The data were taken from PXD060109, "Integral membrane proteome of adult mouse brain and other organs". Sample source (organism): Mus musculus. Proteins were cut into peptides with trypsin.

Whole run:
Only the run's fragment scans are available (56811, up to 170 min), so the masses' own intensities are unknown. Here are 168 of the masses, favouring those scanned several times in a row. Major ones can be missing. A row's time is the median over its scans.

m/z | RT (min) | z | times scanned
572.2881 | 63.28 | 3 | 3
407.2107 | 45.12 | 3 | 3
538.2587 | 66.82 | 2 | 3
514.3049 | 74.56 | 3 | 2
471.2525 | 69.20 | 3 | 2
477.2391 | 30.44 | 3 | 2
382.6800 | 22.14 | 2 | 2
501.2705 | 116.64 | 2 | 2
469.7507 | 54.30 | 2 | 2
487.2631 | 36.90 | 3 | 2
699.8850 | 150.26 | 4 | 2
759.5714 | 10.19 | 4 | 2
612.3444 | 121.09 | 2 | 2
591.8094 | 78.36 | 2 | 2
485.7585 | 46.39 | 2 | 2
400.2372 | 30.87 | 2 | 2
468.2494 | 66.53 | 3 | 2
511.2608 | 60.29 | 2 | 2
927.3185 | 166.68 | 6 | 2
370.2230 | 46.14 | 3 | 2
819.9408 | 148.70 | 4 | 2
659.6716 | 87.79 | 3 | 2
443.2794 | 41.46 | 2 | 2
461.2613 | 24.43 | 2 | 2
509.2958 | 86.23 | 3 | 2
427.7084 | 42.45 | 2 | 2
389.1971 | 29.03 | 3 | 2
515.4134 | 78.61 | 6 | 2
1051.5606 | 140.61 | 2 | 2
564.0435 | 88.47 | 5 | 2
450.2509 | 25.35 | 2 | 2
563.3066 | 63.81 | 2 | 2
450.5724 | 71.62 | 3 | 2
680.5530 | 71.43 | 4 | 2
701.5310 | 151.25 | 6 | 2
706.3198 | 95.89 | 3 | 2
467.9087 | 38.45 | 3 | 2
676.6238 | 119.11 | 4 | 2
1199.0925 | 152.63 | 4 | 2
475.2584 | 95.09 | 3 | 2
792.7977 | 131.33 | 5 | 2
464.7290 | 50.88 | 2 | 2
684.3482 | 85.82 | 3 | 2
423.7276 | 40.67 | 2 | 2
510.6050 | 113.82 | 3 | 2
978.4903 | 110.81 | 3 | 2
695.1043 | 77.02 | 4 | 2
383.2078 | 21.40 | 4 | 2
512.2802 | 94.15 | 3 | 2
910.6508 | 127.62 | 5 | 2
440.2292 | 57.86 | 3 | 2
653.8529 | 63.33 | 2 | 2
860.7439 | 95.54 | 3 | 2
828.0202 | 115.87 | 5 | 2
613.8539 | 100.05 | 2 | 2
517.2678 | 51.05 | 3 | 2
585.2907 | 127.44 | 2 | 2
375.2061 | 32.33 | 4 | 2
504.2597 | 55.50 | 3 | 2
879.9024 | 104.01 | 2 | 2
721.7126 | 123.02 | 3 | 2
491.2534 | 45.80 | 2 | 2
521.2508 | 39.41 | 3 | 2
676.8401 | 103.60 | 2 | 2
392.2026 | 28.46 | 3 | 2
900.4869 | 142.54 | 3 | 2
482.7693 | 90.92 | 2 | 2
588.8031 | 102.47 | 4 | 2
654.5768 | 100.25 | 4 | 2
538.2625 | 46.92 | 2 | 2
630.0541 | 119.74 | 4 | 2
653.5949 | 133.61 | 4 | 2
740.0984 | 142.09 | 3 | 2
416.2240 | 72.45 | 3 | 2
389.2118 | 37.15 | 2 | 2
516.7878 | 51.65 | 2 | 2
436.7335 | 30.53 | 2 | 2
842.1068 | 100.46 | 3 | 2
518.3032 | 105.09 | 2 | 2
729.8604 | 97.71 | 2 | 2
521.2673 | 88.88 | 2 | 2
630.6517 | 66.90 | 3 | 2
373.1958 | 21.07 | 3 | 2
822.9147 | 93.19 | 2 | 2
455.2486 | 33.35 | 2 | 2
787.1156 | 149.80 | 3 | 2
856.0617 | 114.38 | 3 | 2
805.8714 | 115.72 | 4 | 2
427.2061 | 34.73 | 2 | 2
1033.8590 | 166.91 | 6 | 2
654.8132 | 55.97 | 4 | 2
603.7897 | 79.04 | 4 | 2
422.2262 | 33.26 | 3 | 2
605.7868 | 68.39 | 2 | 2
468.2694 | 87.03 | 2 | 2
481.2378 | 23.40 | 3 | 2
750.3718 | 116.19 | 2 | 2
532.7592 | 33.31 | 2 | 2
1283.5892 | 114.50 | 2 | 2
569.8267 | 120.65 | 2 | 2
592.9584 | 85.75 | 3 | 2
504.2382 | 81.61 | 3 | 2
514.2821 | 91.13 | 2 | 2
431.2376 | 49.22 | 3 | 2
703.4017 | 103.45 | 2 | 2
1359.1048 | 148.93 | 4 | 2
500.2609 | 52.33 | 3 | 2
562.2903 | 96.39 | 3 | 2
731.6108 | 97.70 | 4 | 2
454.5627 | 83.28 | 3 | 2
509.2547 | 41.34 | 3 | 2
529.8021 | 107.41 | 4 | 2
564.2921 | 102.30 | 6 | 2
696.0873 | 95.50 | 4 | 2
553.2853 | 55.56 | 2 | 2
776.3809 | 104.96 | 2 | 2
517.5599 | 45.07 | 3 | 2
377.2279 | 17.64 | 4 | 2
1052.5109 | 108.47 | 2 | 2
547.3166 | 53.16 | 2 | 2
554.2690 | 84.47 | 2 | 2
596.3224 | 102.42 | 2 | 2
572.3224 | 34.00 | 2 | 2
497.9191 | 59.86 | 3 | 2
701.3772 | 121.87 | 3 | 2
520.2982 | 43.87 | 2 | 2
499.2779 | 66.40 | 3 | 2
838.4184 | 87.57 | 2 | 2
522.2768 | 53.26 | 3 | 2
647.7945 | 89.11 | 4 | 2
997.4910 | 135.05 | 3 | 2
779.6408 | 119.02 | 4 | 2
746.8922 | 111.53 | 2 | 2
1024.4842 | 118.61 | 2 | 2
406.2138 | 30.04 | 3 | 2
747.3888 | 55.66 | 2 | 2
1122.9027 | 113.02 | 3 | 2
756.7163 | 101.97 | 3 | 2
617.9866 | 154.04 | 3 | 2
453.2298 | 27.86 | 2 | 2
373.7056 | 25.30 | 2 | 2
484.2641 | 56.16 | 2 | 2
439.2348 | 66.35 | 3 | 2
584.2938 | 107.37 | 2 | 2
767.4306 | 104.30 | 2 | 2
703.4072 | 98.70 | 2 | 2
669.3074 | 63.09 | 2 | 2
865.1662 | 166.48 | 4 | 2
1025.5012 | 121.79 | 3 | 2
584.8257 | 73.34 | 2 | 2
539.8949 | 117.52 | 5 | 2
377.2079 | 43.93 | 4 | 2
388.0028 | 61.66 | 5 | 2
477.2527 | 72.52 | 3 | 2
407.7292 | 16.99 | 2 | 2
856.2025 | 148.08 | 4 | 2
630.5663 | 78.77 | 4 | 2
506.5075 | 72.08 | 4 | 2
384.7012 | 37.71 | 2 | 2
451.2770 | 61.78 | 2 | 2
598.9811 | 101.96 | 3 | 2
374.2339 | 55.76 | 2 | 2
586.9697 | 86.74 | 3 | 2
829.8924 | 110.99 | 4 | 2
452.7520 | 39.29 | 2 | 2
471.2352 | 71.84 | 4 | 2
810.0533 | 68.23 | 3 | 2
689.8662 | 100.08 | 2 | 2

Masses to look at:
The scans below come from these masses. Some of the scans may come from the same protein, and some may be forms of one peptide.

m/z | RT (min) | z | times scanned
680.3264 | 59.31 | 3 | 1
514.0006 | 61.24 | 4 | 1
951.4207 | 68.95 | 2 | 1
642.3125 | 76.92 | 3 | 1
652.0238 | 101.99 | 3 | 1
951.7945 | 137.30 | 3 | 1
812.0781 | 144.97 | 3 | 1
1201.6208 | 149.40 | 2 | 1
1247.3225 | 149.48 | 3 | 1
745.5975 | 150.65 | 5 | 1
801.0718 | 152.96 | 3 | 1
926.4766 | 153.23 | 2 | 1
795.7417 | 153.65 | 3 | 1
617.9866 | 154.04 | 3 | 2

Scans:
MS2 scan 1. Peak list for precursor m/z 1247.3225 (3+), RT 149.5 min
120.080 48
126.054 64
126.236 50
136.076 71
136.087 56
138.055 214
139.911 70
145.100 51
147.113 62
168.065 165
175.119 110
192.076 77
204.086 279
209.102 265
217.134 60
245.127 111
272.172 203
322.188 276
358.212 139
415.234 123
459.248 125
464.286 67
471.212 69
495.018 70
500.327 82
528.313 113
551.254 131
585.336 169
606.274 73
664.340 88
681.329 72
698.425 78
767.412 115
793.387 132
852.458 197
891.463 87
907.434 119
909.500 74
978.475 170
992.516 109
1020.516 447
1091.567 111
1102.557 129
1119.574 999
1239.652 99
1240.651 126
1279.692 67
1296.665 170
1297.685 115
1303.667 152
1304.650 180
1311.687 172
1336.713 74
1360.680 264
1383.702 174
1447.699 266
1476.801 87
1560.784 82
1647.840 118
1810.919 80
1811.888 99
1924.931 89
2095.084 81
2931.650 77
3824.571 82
Candidate: AHLNDLENIVPFLGIGLLYSLSGPDLSTALM(+15.99)HFR (99%)
Source protein: Microsomal glutathione S-transferase 1 (Mgst1, Q91VS7)
Fragment annotation: 175.119 (y(1)), 459.248 (y(3)), 606.274 (y(4)), 891.463 (y(7)), 978.475 (y(8)), 1091.567 (y(9)), 1303.667 (y(11)), 1360.680 (y(12)), 1447.699 (y(13)), 1560.784 (y(14)), 1647.840 (y(15)), 209.102 (b(2)), 322.188 (b(3)), 551.254 (b(5)), 664.340 (b(6)), 793.387 (b(7)), 907.434 (b(8)), 1020.516 (b(9)), 1119.574 (b(10)), 1476.801 (b(13)), 767.412 (b(14)^2+), 852.458 (b(16)^2+), 1239.652 (y(11)-CH4SO), 1296.665 (y(12)-CH4SO), 1383.702 (y(13)-CH4SO), 1102.557 (b(10)-NH3), 992.516 (a(9)), 217.134 (internal PF-CO), 245.127 (internal PF), 358.212 (internal PFL), 415.234 (internal PFLG), 585.336 (internal PFLGIG), 120.080 (imm. F), 136.076 (imm. Y), 1240.651 (y(11)-CH4SO isotope)

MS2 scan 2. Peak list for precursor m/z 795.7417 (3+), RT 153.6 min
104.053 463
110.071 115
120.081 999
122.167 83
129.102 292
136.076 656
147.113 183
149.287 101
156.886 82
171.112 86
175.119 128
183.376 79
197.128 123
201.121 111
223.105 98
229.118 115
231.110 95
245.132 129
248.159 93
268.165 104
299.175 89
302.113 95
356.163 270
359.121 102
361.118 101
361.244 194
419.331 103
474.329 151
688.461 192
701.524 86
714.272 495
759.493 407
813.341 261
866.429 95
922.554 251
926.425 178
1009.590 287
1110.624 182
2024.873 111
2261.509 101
Candidate: (-17.03)-QLMDNEVLMAFTSYATIILTK (99%)
Source protein: Microsomal glutathione S-transferase 1 (Mgst1, Q91VS7)
Fragment annotation: 147.113 (y(1)), 248.159 (y(2)), 361.244 (y(3)), 474.329 (y(4)), 688.461 (y(6)), 759.493 (y(7)), 922.554 (y(8)), 1009.590 (y(9)), 1110.624 (y(10)), 356.163 (b(3)), 714.272 (b(6)), 813.341 (b(7)), 926.425 (b(8)), 129.102 (y(1)-H2O), 197.128 (a(2)), 201.121 (internal EV-CO), 229.118 (internal EV), 245.132 (internal LM), 359.121 (internal DNE), 361.118 (internal MDN), 104.053 (imm. M), 120.081 (imm. F), 136.076 (imm. Y)

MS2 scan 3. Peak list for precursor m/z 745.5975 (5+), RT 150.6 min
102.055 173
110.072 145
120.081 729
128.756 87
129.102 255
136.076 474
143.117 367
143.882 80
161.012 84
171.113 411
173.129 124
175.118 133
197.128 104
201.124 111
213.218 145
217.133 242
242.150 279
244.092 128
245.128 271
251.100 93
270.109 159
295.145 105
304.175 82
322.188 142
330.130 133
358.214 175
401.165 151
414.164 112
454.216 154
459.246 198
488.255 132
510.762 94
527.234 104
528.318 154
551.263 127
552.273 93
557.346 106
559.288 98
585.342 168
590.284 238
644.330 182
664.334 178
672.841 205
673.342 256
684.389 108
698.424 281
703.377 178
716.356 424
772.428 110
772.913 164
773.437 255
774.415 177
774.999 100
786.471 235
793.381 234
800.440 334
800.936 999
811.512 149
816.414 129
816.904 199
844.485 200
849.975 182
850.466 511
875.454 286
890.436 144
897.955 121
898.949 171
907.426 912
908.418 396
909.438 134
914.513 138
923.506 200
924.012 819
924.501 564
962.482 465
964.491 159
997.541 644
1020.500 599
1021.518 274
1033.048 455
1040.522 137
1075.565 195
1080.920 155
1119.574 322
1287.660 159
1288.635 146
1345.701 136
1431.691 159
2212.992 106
Compared with scan 1, the neutral mass is about 15.99 Da lighter. The peaks in common include that scan's b(5), b(6), b(7), b(8), b(9), b(10), y(1) and y(3). Moved by the same mass: scan 1's y(4) to 590.284, y(7) to 875.454, y(8) to 962.482, y(9) to 1075.565, y(11) to 1287.660.
Candidate: AHLNDLENIVPFLGIGLLYSLSGPDLSTALMHFR (99%)
Source protein: Microsomal glutathione S-transferase 1 (Mgst1, Q91VS7)
Fragment annotation: 175.118 (y(1)), 459.246 (y(3)), 590.284 (y(4)), 703.377 (y(5)), 774.415 (y(6)), 875.454 (y(7)), 962.482 (y(8)), 1075.565 (y(9)), 1287.660 (y(11)), 644.330 (y(11)^2+), 672.841 (y(12)^2+), 1431.691 (y(13)), 716.356 (y(13)^2+), 772.913 (y(14)^2+), 816.414 (y(15)^2+), 897.955 (y(16)^2+), 322.188 (b(3)), 551.263 (b(5)), 664.334 (b(6)), 793.381 (b(7)), 907.426 (b(8)), 454.216 (b(8)^2+), 1020.500 (b(9)), 510.762 (b(9)^2+), 1119.574 (b(10)), 304.175 (b(3)-H2O), 1345.701 (b(12)-H2O), 673.342 (b(12)-H2O^2+), 270.109 (internal GPD), 358.214 (internal PFL), 528.318 (internal PFLGI), 585.342 (internal PFLGIG), 102.055 (imm. E), 110.072 (imm. H), 120.081 (imm. F), 136.076 (imm. Y)

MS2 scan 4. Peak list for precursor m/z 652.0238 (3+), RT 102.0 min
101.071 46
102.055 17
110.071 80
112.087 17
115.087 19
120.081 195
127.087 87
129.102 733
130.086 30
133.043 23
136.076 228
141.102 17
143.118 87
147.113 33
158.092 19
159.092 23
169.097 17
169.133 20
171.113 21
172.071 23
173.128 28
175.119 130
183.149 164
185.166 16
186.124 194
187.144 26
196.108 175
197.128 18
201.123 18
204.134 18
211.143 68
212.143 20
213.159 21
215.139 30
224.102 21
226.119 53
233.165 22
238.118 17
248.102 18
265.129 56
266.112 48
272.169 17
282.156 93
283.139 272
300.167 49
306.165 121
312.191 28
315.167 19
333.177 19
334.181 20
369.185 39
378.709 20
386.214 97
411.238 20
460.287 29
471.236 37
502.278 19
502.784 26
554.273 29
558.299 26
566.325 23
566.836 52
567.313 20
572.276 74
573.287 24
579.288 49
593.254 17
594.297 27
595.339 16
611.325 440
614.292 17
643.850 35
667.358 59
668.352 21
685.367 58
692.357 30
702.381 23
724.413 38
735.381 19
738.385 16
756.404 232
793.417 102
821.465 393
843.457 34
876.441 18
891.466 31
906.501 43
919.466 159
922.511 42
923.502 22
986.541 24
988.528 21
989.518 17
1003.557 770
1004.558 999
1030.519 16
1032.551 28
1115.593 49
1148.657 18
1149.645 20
Candidate: (+57.02)-IYHTIAYLTPLPQPNR (75%); alternatively IYH(+57.02)TIAYLTPLPQPNR (10%)
Source protein: Microsomal glutathione S-transferase 1 (Mgst1, Q91VS7)
Fragment annotation (best match): 175.119 (y(1)), 386.214 (y(3)), 611.325 (y(5)), 306.165 (y(5)^2+), 724.413 (y(6)), 821.465 (y(7)), 411.238 (y(7)^2+), 922.511 (y(8)), 171.113 (b(1)), 471.236 (b(3)), 685.367 (b(5)), 756.404 (b(6)), 378.709 (b(6)^2+), 919.466 (b(7)), 1032.551 (b(8)), 158.092 (y(1)-NH3), 369.185 (y(3)-NH3), 594.297 (y(5)-NH3), 554.273 (b(4)-H2O), 667.358 (b(5)-H2O), 1115.593 (b(9)-H2O), 558.299 (b(9)-H2O^2+), 143.118 (a(1)), 1004.558 (a(8)), 312.191 (internal LTP), 101.071 (imm. Q), 110.071 (imm. H), 112.087 (imm. R-NH3), 136.076 (imm. Y)

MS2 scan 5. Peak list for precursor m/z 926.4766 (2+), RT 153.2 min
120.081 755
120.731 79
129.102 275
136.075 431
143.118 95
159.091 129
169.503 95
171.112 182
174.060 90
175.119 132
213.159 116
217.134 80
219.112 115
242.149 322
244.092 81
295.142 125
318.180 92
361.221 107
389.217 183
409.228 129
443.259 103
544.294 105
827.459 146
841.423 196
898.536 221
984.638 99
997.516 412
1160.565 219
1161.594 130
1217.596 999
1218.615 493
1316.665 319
Candidate: GLAFFVGYGVTLSMAYR (99%)
Source protein: Microsomal glutathione S-transferase 1 (Mgst1, Q91VS7)
Fragment annotation: 175.119 (y(1)), 841.423 (y(7)), 997.516 (y(9)), 1160.565 (y(10)), 1217.596 (y(11)), 1316.665 (y(12)), 171.112 (b(2)), 242.149 (b(3)), 389.217 (b(4)), 143.118 (a(2)), 361.221 (a(4)), 219.112 (internal AF), 295.142 (internal FF), 120.081 (imm. F), 136.075 (imm. Y)

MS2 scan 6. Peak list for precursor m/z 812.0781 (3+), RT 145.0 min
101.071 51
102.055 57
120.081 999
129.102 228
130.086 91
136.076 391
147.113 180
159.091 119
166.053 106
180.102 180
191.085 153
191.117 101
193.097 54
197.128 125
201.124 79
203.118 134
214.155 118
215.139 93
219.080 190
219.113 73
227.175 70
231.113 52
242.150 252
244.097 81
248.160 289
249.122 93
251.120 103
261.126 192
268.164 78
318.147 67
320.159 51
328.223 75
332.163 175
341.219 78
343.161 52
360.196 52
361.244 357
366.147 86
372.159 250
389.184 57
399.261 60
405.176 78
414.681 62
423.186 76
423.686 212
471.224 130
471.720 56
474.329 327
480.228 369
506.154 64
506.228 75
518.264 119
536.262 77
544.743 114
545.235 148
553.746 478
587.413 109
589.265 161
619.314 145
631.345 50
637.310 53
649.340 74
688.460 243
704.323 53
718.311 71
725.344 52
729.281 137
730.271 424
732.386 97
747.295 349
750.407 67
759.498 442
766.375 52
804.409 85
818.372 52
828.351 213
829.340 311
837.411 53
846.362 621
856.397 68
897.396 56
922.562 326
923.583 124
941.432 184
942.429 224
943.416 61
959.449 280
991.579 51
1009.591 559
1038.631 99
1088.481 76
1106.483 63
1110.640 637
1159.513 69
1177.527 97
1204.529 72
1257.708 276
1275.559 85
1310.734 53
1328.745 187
Relative to scan 2, this peptide measures about 49.01 Da heavier. Shared peaks include scan 2's y(2), y(3), y(4), y(6), y(7), y(8), y(9) and y(10).
Candidate: QLM(+15.99)DNEVLM(+15.99)AFTSYATIILTK (99%)
Source protein: Microsomal glutathione S-transferase 1 (Mgst1, Q91VS7)
Fragment annotation: 147.113 (y(1)), 248.160 (y(2)), 361.244 (y(3)), 474.329 (y(4)), 587.413 (y(5)), 688.460 (y(6)), 759.498 (y(7)), 922.562 (y(8)), 1009.591 (y(9)), 1110.640 (y(10)), 1257.708 (y(11)), 1328.745 (y(12)), 242.150 (b(2)), 389.184 (b(3)), 747.295 (b(6)), 846.362 (b(7)), 959.449 (b(8)), 1106.483 (b(9)), 1177.527 (b(10)), 129.102 (y(1)-H2O), 130.086 (y(1)-NH3), 991.579 (y(9)-H2O), 1310.734 (y(12)-H2O), 372.159 (b(3)-NH3), 729.281 (b(6)-H2O), 730.271 (b(6)-NH3), 828.351 (b(7)-H2O), 829.340 (b(7)-NH3), 941.432 (b(8)-H2O), 942.429 (b(8)-NH3), 1088.481 (b(9)-H2O), 1159.513 (b(10)-H2O), 101.071 (a(1)), 214.155 (a(2)), 818.372 (a(7)), 191.085 (internal M(+15.99)A-CO), 191.117 (internal AF-CO), 197.128 (internal TI-H2O), 215.139 (internal TI), 219.080 (internal M(+15.99)A), 219.113 (internal AF), 227.175 (internal II), 231.113 (internal FT-H2O), 249.122 (internal FT), 261.126 (internal LM(+15.99)), 320.159 (internal AFT), 328.223 (internal TII), 332.163 (internal LM(+15.99)A), 343.161 (internal NEV), 360.196 (internal VLM(+15.99)), 366.147 (internal M(+15.99)AF), 399.261 (internal ATII), 423.186 (internal TSYA), 506.154 (internal M(+15.99)DNE), 102.055 (imm. E), 120.081 (imm. F), 136.076 (imm. Y)

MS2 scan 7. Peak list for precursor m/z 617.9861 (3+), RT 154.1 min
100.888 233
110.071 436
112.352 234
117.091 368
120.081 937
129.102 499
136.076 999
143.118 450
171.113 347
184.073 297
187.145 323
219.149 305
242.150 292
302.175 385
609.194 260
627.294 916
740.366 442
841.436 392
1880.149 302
Candidate: GLAFFVGYGVTLSMAYR (90%)
Source protein: Microsomal glutathione S-transferase 1 (Mgst1, Q91VS7)
Fragment annotation: 627.294 (y(5)), 171.113 (b(2)), 242.150 (b(3)), 143.118 (a(2)), 120.081 (imm. F), 136.076 (imm. Y)

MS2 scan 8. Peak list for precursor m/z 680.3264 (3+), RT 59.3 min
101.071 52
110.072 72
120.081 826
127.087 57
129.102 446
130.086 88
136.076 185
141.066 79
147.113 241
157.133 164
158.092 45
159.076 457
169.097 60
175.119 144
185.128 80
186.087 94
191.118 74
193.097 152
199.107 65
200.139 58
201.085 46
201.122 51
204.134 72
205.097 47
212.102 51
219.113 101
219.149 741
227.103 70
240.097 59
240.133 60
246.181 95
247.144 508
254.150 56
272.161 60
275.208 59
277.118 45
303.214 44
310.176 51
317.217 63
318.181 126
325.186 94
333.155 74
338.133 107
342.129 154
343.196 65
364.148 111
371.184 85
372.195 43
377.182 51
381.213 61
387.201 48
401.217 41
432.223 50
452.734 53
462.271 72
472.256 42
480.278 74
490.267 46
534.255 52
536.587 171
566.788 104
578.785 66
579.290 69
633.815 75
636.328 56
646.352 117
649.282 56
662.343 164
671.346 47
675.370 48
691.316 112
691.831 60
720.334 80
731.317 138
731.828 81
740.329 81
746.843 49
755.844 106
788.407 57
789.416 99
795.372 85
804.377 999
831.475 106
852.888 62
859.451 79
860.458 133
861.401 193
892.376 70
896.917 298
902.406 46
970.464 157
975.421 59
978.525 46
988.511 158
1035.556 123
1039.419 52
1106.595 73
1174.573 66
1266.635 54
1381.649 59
Candidate: VFANPEDC(+57.02)AGFGKGENAKK (99%)
Source protein: Microsomal glutathione S-transferase 1 (Mgst1, Q91VS7)
Fragment annotation: 147.113 (y(1)), 275.208 (y(2)), 646.352 (y(6)), 831.475 (y(8)), 978.525 (y(9)), 1035.556 (y(10)), 1106.595 (y(11)), 1266.635 (y(12)), 633.815 (y(12)^2+), 1381.649 (y(13)), 755.844 (y(14)^2+), 804.377 (y(15)^2+), 861.401 (y(16)^2+), 896.917 (y(17)^2+), 247.144 (b(2)), 318.181 (b(3)), 432.223 (b(4)), 129.102 (y(1)-H2O), 130.086 (y(1)-NH3), 746.843 (y(14)-H2O^2+), 795.372 (y(15)-H2O^2+), 852.888 (y(16)-NH3^2+), 219.149 (a(2)), 158.092 (internal AN-CO), 186.087 (internal AN), 191.118 (internal FA-CO), 199.107 (internal PE-CO), 200.139 (internal AK), 205.097 (internal GF), 212.102 (internal NP), 219.113 (internal FA), 227.103 (internal PE), 333.155 (internal FAN), 342.129 (internal PED), 120.081 (imm. F)

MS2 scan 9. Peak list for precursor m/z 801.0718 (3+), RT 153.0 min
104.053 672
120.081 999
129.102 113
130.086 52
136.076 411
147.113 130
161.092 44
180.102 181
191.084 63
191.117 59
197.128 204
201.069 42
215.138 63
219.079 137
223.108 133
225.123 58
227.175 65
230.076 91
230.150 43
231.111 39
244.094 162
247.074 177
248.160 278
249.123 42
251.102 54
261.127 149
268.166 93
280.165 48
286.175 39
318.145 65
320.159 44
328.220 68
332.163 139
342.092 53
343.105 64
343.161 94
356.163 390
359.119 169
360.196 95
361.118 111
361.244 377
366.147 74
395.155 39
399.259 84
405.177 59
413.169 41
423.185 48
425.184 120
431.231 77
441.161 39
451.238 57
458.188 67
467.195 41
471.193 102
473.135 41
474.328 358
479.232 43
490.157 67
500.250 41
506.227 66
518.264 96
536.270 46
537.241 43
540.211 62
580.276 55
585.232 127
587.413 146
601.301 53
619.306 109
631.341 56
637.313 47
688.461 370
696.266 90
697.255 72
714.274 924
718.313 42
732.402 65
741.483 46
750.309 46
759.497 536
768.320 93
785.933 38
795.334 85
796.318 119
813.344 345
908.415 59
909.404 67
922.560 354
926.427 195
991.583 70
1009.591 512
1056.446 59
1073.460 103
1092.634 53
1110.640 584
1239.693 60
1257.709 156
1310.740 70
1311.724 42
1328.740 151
Relative to scan 2, the neutral mass is about 15.99 Da heavier. Recurring here: scan 2's y(2), y(3), y(4), y(6), y(7), y(8), y(9) and y(10).
Candidate: (-17.03)-QLMDNEVLM(+15.99)AFTSYATIILTK (99%)
Source protein: Microsomal glutathione S-transferase 1 (Mgst1, Q91VS7)
Fragment annotation: 147.113 (y(1)), 248.160 (y(2)), 361.244 (y(3)), 474.328 (y(4)), 587.413 (y(5)), 688.461 (y(6)), 759.497 (y(7)), 922.560 (y(8)), 1009.591 (y(9)), 1110.640 (y(10)), 1257.709 (y(11)), 1328.740 (y(12)), 225.123 (b(2)), 356.163 (b(3)), 471.193 (b(4)), 585.232 (b(5)), 714.274 (b(6)), 813.344 (b(7)), 926.427 (b(8)), 1073.460 (b(9)), 129.102 (y(1)-H2O), 130.086 (y(1)-NH3), 230.150 (y(2)-H2O), 741.483 (y(7)-H2O), 991.583 (y(9)-H2O), 1092.634 (y(10)-H2O), 1239.693 (y(11)-H2O), 1310.740 (y(12)-H2O), 1311.724 (y(12)-NH3), 785.933 (y(14)-H2O^2+), 696.266 (b(6)-H2O), 697.255 (b(6)-NH3), 795.334 (b(7)-H2O), 796.318 (b(7)-NH3), 908.415 (b(8)-H2O), 909.404 (b(8)-NH3), 1056.446 (b(9)-NH3), 197.128 (a(2)), 191.084 (internal M(+15.99)A-CO), 215.138 (internal TI), 219.079 (internal M(+15.99)A), 223.108 (internal SY-CO), 227.175 (internal II), 230.076 (internal DN), 231.111 (internal FT-H2O), 244.094 (internal NE), 247.074 (internal MD), 249.123 (internal FT), 251.102 (internal SY), 261.127 (internal LM(+15.99)), 268.166 (internal ATI-H2O), 286.175 (internal ATI), 320.159 (internal AFT), 332.163 (internal LM(+15.99)A), 343.161 (internal NEV), 359.119 (internal DNE), 360.196 (internal VLM(+15.99)), 361.118 (internal MDN), 366.147 (internal M(+15.99)AF), 399.259 (internal ATII), 423.185 (internal TSYA), 431.231 (internal VLM(+15.99)A), 458.188 (internal DNEV), 467.195 (internal M(+15.99)AFT), 479.232 (internal LM(+15.99)AF), 490.157 (internal MDNE), 104.053 (imm. M), 120.081 (imm. F), 136.076 (imm. Y)

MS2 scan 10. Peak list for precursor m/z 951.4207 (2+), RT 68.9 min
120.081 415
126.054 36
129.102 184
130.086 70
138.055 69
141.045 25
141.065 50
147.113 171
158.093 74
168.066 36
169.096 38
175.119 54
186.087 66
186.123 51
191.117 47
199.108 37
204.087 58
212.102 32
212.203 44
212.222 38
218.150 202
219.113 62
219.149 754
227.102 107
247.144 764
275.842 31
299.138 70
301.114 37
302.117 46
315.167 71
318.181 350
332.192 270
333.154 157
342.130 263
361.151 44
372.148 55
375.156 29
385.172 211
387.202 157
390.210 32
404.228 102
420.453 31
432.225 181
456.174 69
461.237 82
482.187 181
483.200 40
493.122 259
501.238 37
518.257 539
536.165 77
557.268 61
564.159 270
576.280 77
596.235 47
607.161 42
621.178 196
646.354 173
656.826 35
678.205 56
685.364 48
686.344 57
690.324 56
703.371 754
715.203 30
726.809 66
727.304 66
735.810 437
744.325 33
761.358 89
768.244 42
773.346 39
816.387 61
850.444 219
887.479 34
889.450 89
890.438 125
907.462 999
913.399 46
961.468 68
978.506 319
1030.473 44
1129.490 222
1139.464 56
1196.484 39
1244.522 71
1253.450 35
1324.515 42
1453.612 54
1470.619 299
Relative to scan 8, this peptide measures about 137.13 Da lighter. Shared peaks include that scan's b(2), b(3), b(4) and y(1). Shifted by that mass, divided by the ion's charge: scan 8's y(12) to 1129.490 (y(11) here), y(13) to 1244.522 (y(12) here), y(15)^2+ to 735.810 (y(14)^2+ here).
Candidate: VFANPEDC(+47.98)AGFGKGENAK (90%)
Source protein: Microsomal glutathione S-transferase 1 (Mgst1, Q91VS7)
Fragment annotation: 147.113 (y(1)), 218.150 (y(2)), 332.192 (y(3)), 461.237 (y(4)), 518.257 (y(5)), 646.354 (y(6)), 703.371 (y(7)), 850.444 (y(8)), 907.462 (y(9)), 978.506 (y(10)), 1129.490 (y(11)), 1244.522 (y(12)), 1470.619 (y(14)), 735.810 (y(14)^2+), 247.144 (b(2)), 318.181 (b(3)), 432.225 (b(4)), 773.346 (b(7)), 129.102 (y(1)-H2O), 130.086 (y(1)-NH3), 315.167 (y(3)-NH3), 501.238 (y(5)-NH3), 685.364 (y(7)-H2O), 686.344 (y(7)-NH3), 889.450 (y(9)-H2O), 890.438 (y(9)-NH3), 961.468 (y(10)-NH3), 726.809 (y(14)-H2O^2+), 727.304 (y(14)-NH3^2+), 219.149 (a(2)), 404.228 (a(4)), 158.093 (internal AN-CO), 186.087 (internal AN), 186.123 (internal GK), 191.117 (internal FA-CO), 199.108 (internal PE-CO), 212.102 (internal NP), 219.113 (internal FA), 227.102 (internal PE), 301.114 (internal GEN), 333.154 (internal FAN), 342.130 (internal PED), 372.148 (internal GENA), 456.174 (internal NPED), 493.122 (internal PEDC(+47.98)), 564.159 (internal PEDC(+47.98)A), 621.178 (internal PEDC(+47.98)AG), 120.081 (imm. F)

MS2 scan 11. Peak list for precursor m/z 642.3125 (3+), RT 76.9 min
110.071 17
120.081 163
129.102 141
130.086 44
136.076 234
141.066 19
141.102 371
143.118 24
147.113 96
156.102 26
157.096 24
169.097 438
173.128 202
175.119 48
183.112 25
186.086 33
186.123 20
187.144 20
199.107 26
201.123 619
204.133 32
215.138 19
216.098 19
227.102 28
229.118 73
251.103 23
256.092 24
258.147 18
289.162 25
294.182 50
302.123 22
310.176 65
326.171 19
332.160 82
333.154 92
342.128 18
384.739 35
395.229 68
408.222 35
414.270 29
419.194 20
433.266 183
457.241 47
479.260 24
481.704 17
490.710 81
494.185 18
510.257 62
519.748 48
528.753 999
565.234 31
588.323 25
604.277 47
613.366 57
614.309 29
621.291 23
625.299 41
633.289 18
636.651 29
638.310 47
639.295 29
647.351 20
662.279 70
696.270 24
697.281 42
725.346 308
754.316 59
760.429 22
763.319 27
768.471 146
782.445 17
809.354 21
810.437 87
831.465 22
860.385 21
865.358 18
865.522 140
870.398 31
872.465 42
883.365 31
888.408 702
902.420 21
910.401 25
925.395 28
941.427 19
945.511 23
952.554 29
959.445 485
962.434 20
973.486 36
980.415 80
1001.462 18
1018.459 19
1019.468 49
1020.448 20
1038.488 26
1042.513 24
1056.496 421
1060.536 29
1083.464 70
Candidate: ITNK(+57.02)VFANPEDC(+57.02)AGFGK (20%); alternatively (+57.02)-ITNKVFANPEDC(+57.02)AGFGK (15%)
Source protein: Microsomal glutathione S-transferase 1 (Mgst1, Q91VS7), if the peptide is right
Fragment annotation (best match): 147.113 (y(1)), 204.133 (y(2)), 408.222 (y(4)), 479.260 (y(5)), 639.295 (y(6)), 754.316 (y(7)), 883.365 (y(8)), 980.415 (y(9)), 490.710 (y(9)^2+), 215.138 (b(2)), 613.366 (b(5)), 760.429 (b(6)), 831.465 (b(7)), 945.511 (b(8)), 129.102 (y(1)-H2O), 130.086 (y(1)-NH3), 186.123 (y(2)-H2O), 865.358 (y(8)-H2O), 481.704 (y(9)-H2O^2+), 187.144 (a(2)), 120.081 (imm. F)

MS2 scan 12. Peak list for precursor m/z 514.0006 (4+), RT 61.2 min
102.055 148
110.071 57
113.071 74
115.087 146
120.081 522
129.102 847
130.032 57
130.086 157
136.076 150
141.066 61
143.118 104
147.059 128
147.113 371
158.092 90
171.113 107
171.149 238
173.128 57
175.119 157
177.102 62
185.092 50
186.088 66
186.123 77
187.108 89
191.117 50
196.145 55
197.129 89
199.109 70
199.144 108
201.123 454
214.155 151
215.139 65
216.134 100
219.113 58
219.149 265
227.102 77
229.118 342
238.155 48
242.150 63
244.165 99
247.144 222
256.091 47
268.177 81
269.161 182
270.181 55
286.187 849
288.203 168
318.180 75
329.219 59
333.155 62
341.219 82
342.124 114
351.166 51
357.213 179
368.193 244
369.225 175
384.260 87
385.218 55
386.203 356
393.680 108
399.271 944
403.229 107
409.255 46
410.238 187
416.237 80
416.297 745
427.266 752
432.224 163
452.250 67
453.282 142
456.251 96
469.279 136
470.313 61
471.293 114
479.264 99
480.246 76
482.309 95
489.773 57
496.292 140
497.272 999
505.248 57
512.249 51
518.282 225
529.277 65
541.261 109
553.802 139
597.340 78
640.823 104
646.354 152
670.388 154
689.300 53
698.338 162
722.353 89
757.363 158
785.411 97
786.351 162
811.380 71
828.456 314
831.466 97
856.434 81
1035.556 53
Compared with scan 8, the neutral mass is about 14.02 Da heavier. Recurring here: scan 8's b(2), b(3), b(4), y(1), y(6), y(8) and y(10). Shifted by that mass, divided by the ion's charge: scan 8's y(12)^2+ to 640.823, y(15)^2+ to 811.380.
Candidate: VFANPEDC(+71.04)AGFGKGENAKK (90%)
Source protein: Microsomal glutathione S-transferase 1 (Mgst1, Q91VS7)
Fragment annotation: 147.113 (y(1)), 646.354 (y(6)), 831.466 (y(8)), 416.237 (y(8)^2+), 489.773 (y(9)^2+), 1035.556 (y(10)), 518.282 (y(10)^2+), 553.802 (y(11)^2+), 640.823 (y(12)^2+), 698.338 (y(13)^2+), 811.380 (y(15)^2+), 541.261 (y(15)^3+), 247.144 (b(2)), 318.180 (b(3)), 432.224 (b(4)), 529.277 (b(5)), 129.102 (y(1)-H2O), 130.086 (y(1)-NH3), 329.219 (y(3)-NH3), 512.249 (b(5)-NH3), 219.149 (a(2)), 102.055 (imm. E), 120.081 (imm. F)

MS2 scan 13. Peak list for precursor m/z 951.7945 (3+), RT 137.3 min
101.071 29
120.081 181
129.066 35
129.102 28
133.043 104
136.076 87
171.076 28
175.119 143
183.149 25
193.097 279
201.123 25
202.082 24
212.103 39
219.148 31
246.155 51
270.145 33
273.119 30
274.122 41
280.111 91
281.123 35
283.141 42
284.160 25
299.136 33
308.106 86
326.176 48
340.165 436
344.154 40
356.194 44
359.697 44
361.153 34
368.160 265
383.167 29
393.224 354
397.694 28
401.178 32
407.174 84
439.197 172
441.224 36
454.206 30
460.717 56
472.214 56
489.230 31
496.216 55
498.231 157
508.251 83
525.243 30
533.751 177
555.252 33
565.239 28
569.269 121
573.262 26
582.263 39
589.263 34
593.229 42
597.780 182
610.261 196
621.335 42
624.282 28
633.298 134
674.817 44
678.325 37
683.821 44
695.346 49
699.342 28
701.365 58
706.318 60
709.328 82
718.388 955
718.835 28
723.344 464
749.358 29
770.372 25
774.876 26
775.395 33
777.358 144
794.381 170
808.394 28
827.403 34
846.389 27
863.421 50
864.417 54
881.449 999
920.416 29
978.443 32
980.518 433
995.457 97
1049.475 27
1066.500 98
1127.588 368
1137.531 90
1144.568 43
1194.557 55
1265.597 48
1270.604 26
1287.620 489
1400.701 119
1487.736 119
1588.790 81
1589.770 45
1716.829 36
Candidate: unidentified

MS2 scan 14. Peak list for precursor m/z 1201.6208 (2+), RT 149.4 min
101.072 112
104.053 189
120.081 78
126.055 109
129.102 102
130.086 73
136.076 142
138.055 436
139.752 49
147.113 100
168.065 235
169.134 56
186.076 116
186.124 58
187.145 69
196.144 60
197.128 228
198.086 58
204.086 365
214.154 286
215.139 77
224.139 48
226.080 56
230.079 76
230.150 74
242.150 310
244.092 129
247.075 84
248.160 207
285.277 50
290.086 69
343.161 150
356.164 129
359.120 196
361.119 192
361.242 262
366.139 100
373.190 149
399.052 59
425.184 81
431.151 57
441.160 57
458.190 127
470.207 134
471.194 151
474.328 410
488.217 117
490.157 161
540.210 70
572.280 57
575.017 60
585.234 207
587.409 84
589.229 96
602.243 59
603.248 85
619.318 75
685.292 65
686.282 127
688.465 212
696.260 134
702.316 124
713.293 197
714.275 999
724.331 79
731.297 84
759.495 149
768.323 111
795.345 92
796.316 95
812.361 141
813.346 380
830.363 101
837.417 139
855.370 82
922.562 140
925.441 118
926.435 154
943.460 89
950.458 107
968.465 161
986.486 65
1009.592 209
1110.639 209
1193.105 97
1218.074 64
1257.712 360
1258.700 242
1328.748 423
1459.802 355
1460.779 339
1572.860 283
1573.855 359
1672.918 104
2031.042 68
Relative to scan 2, this peptide measures about 17.02 Da heavier. Recurring here: scan 2's y(2), y(3), y(4), y(6), y(7), y(8), y(9) and y(10). Shifted by that mass: that scan's b(3) to 373.190, b(6) to 731.297, b(7) to 830.363, b(8) to 943.460.
Candidate: QLMDNEVLMAFTSYATIILTK (99%)
Source protein: Microsomal glutathione S-transferase 1 (Mgst1, Q91VS7)
Fragment annotation: 147.113 (y(1)), 248.160 (y(2)), 361.242 (y(3)), 474.328 (y(4)), 587.409 (y(5)), 688.465 (y(6)), 759.495 (y(7)), 922.562 (y(8)), 1009.592 (y(9)), 1110.639 (y(10)), 1257.712 (y(11)), 1328.748 (y(12)), 1459.802 (y(13)), 1572.860 (y(14)), 242.150 (b(2)), 373.190 (b(3)), 488.217 (b(4)), 731.297 (b(6)), 830.363 (b(7)), 943.460 (b(8)), 129.102 (y(1)-H2O), 130.086 (y(1)-NH3), 230.150 (y(2)-H2O), 224.139 (b(2)-H2O), 356.164 (b(3)-NH3), 470.207 (b(4)-H2O), 471.194 (b(4)-NH3), 585.234 (b(5)-NH3), 713.293 (b(6)-H2O), 714.275 (b(6)-NH3), 812.361 (b(7)-H2O), 813.346 (b(7)-NH3), 925.441 (b(8)-H2O), 926.435 (b(8)-NH3), 101.072 (a(1)), 214.154 (a(2)), 1193.105 (p-NH3^2+), 187.145 (internal TI-CO), 197.128 (internal TI-H2O), 215.139 (internal TI), 226.080 (internal NE-H2O), 230.079 (internal DN), 244.092 (internal NE), 247.075 (internal MD), 343.161 (internal NEV), 359.120 (internal DNE), 361.119 (internal MDN), 458.190 (internal DNEV), 490.157 (internal MDNE), 104.053 (imm. M), 120.081 (imm. F), 136.076 (imm. Y), 1573.855 (y(14) isotope)

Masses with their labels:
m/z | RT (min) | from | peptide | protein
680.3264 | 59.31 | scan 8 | VFANPEDC(+57.02)AGFGKGENAKK | Mgst1
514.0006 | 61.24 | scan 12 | VFANPEDC(+71.04)AGFGKGENAKK | Mgst1
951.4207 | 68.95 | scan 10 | VFANPEDC(+47.98)AGFGKGENAK | Mgst1
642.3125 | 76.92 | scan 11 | ITNK(+57.02)VFANPEDC(+57.02)AGFGK (only a guess) | Mgst1, if the peptide is right
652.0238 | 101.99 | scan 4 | (+57.02)-IYHTIAYLTPLPQPNR (site uncertain) | Mgst1
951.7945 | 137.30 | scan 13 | unknown | -
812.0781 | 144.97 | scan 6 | QLM(+15.99)DNEVLM(+15.99)AFTSYATIILTK | Mgst1
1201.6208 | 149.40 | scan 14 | QLMDNEVLMAFTSYATIILTK | Mgst1
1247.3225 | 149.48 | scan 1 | AHLNDLENIVPFLGIGLLYSLSGPDLSTALM(+15.99)HFR | Mgst1
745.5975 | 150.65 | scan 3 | AHLNDLENIVPFLGIGLLYSLSGPDLSTALMHFR | Mgst1
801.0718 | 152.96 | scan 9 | (-17.03)-QLMDNEVLM(+15.99)AFTSYATIILTK | Mgst1
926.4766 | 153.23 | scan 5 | GLAFFVGYGVTLSMAYR | Mgst1
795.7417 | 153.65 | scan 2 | (-17.03)-QLMDNEVLMAFTSYATIILTK | Mgst1
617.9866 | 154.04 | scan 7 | GLAFFVGYGVTLSMAYR | Mgst1

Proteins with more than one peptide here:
- Scans 1, 2, 3, 4, 5, 6, 7, 8, 9, 10, 12 and 14: 6 peptides of Microsomal glutathione S-transferase 1 (Mgst1, Q91VS7). These scans cover residues 6-26, 43-61, 75-108 and 115-147 of its 155 residues. Scan 11 may belong here too.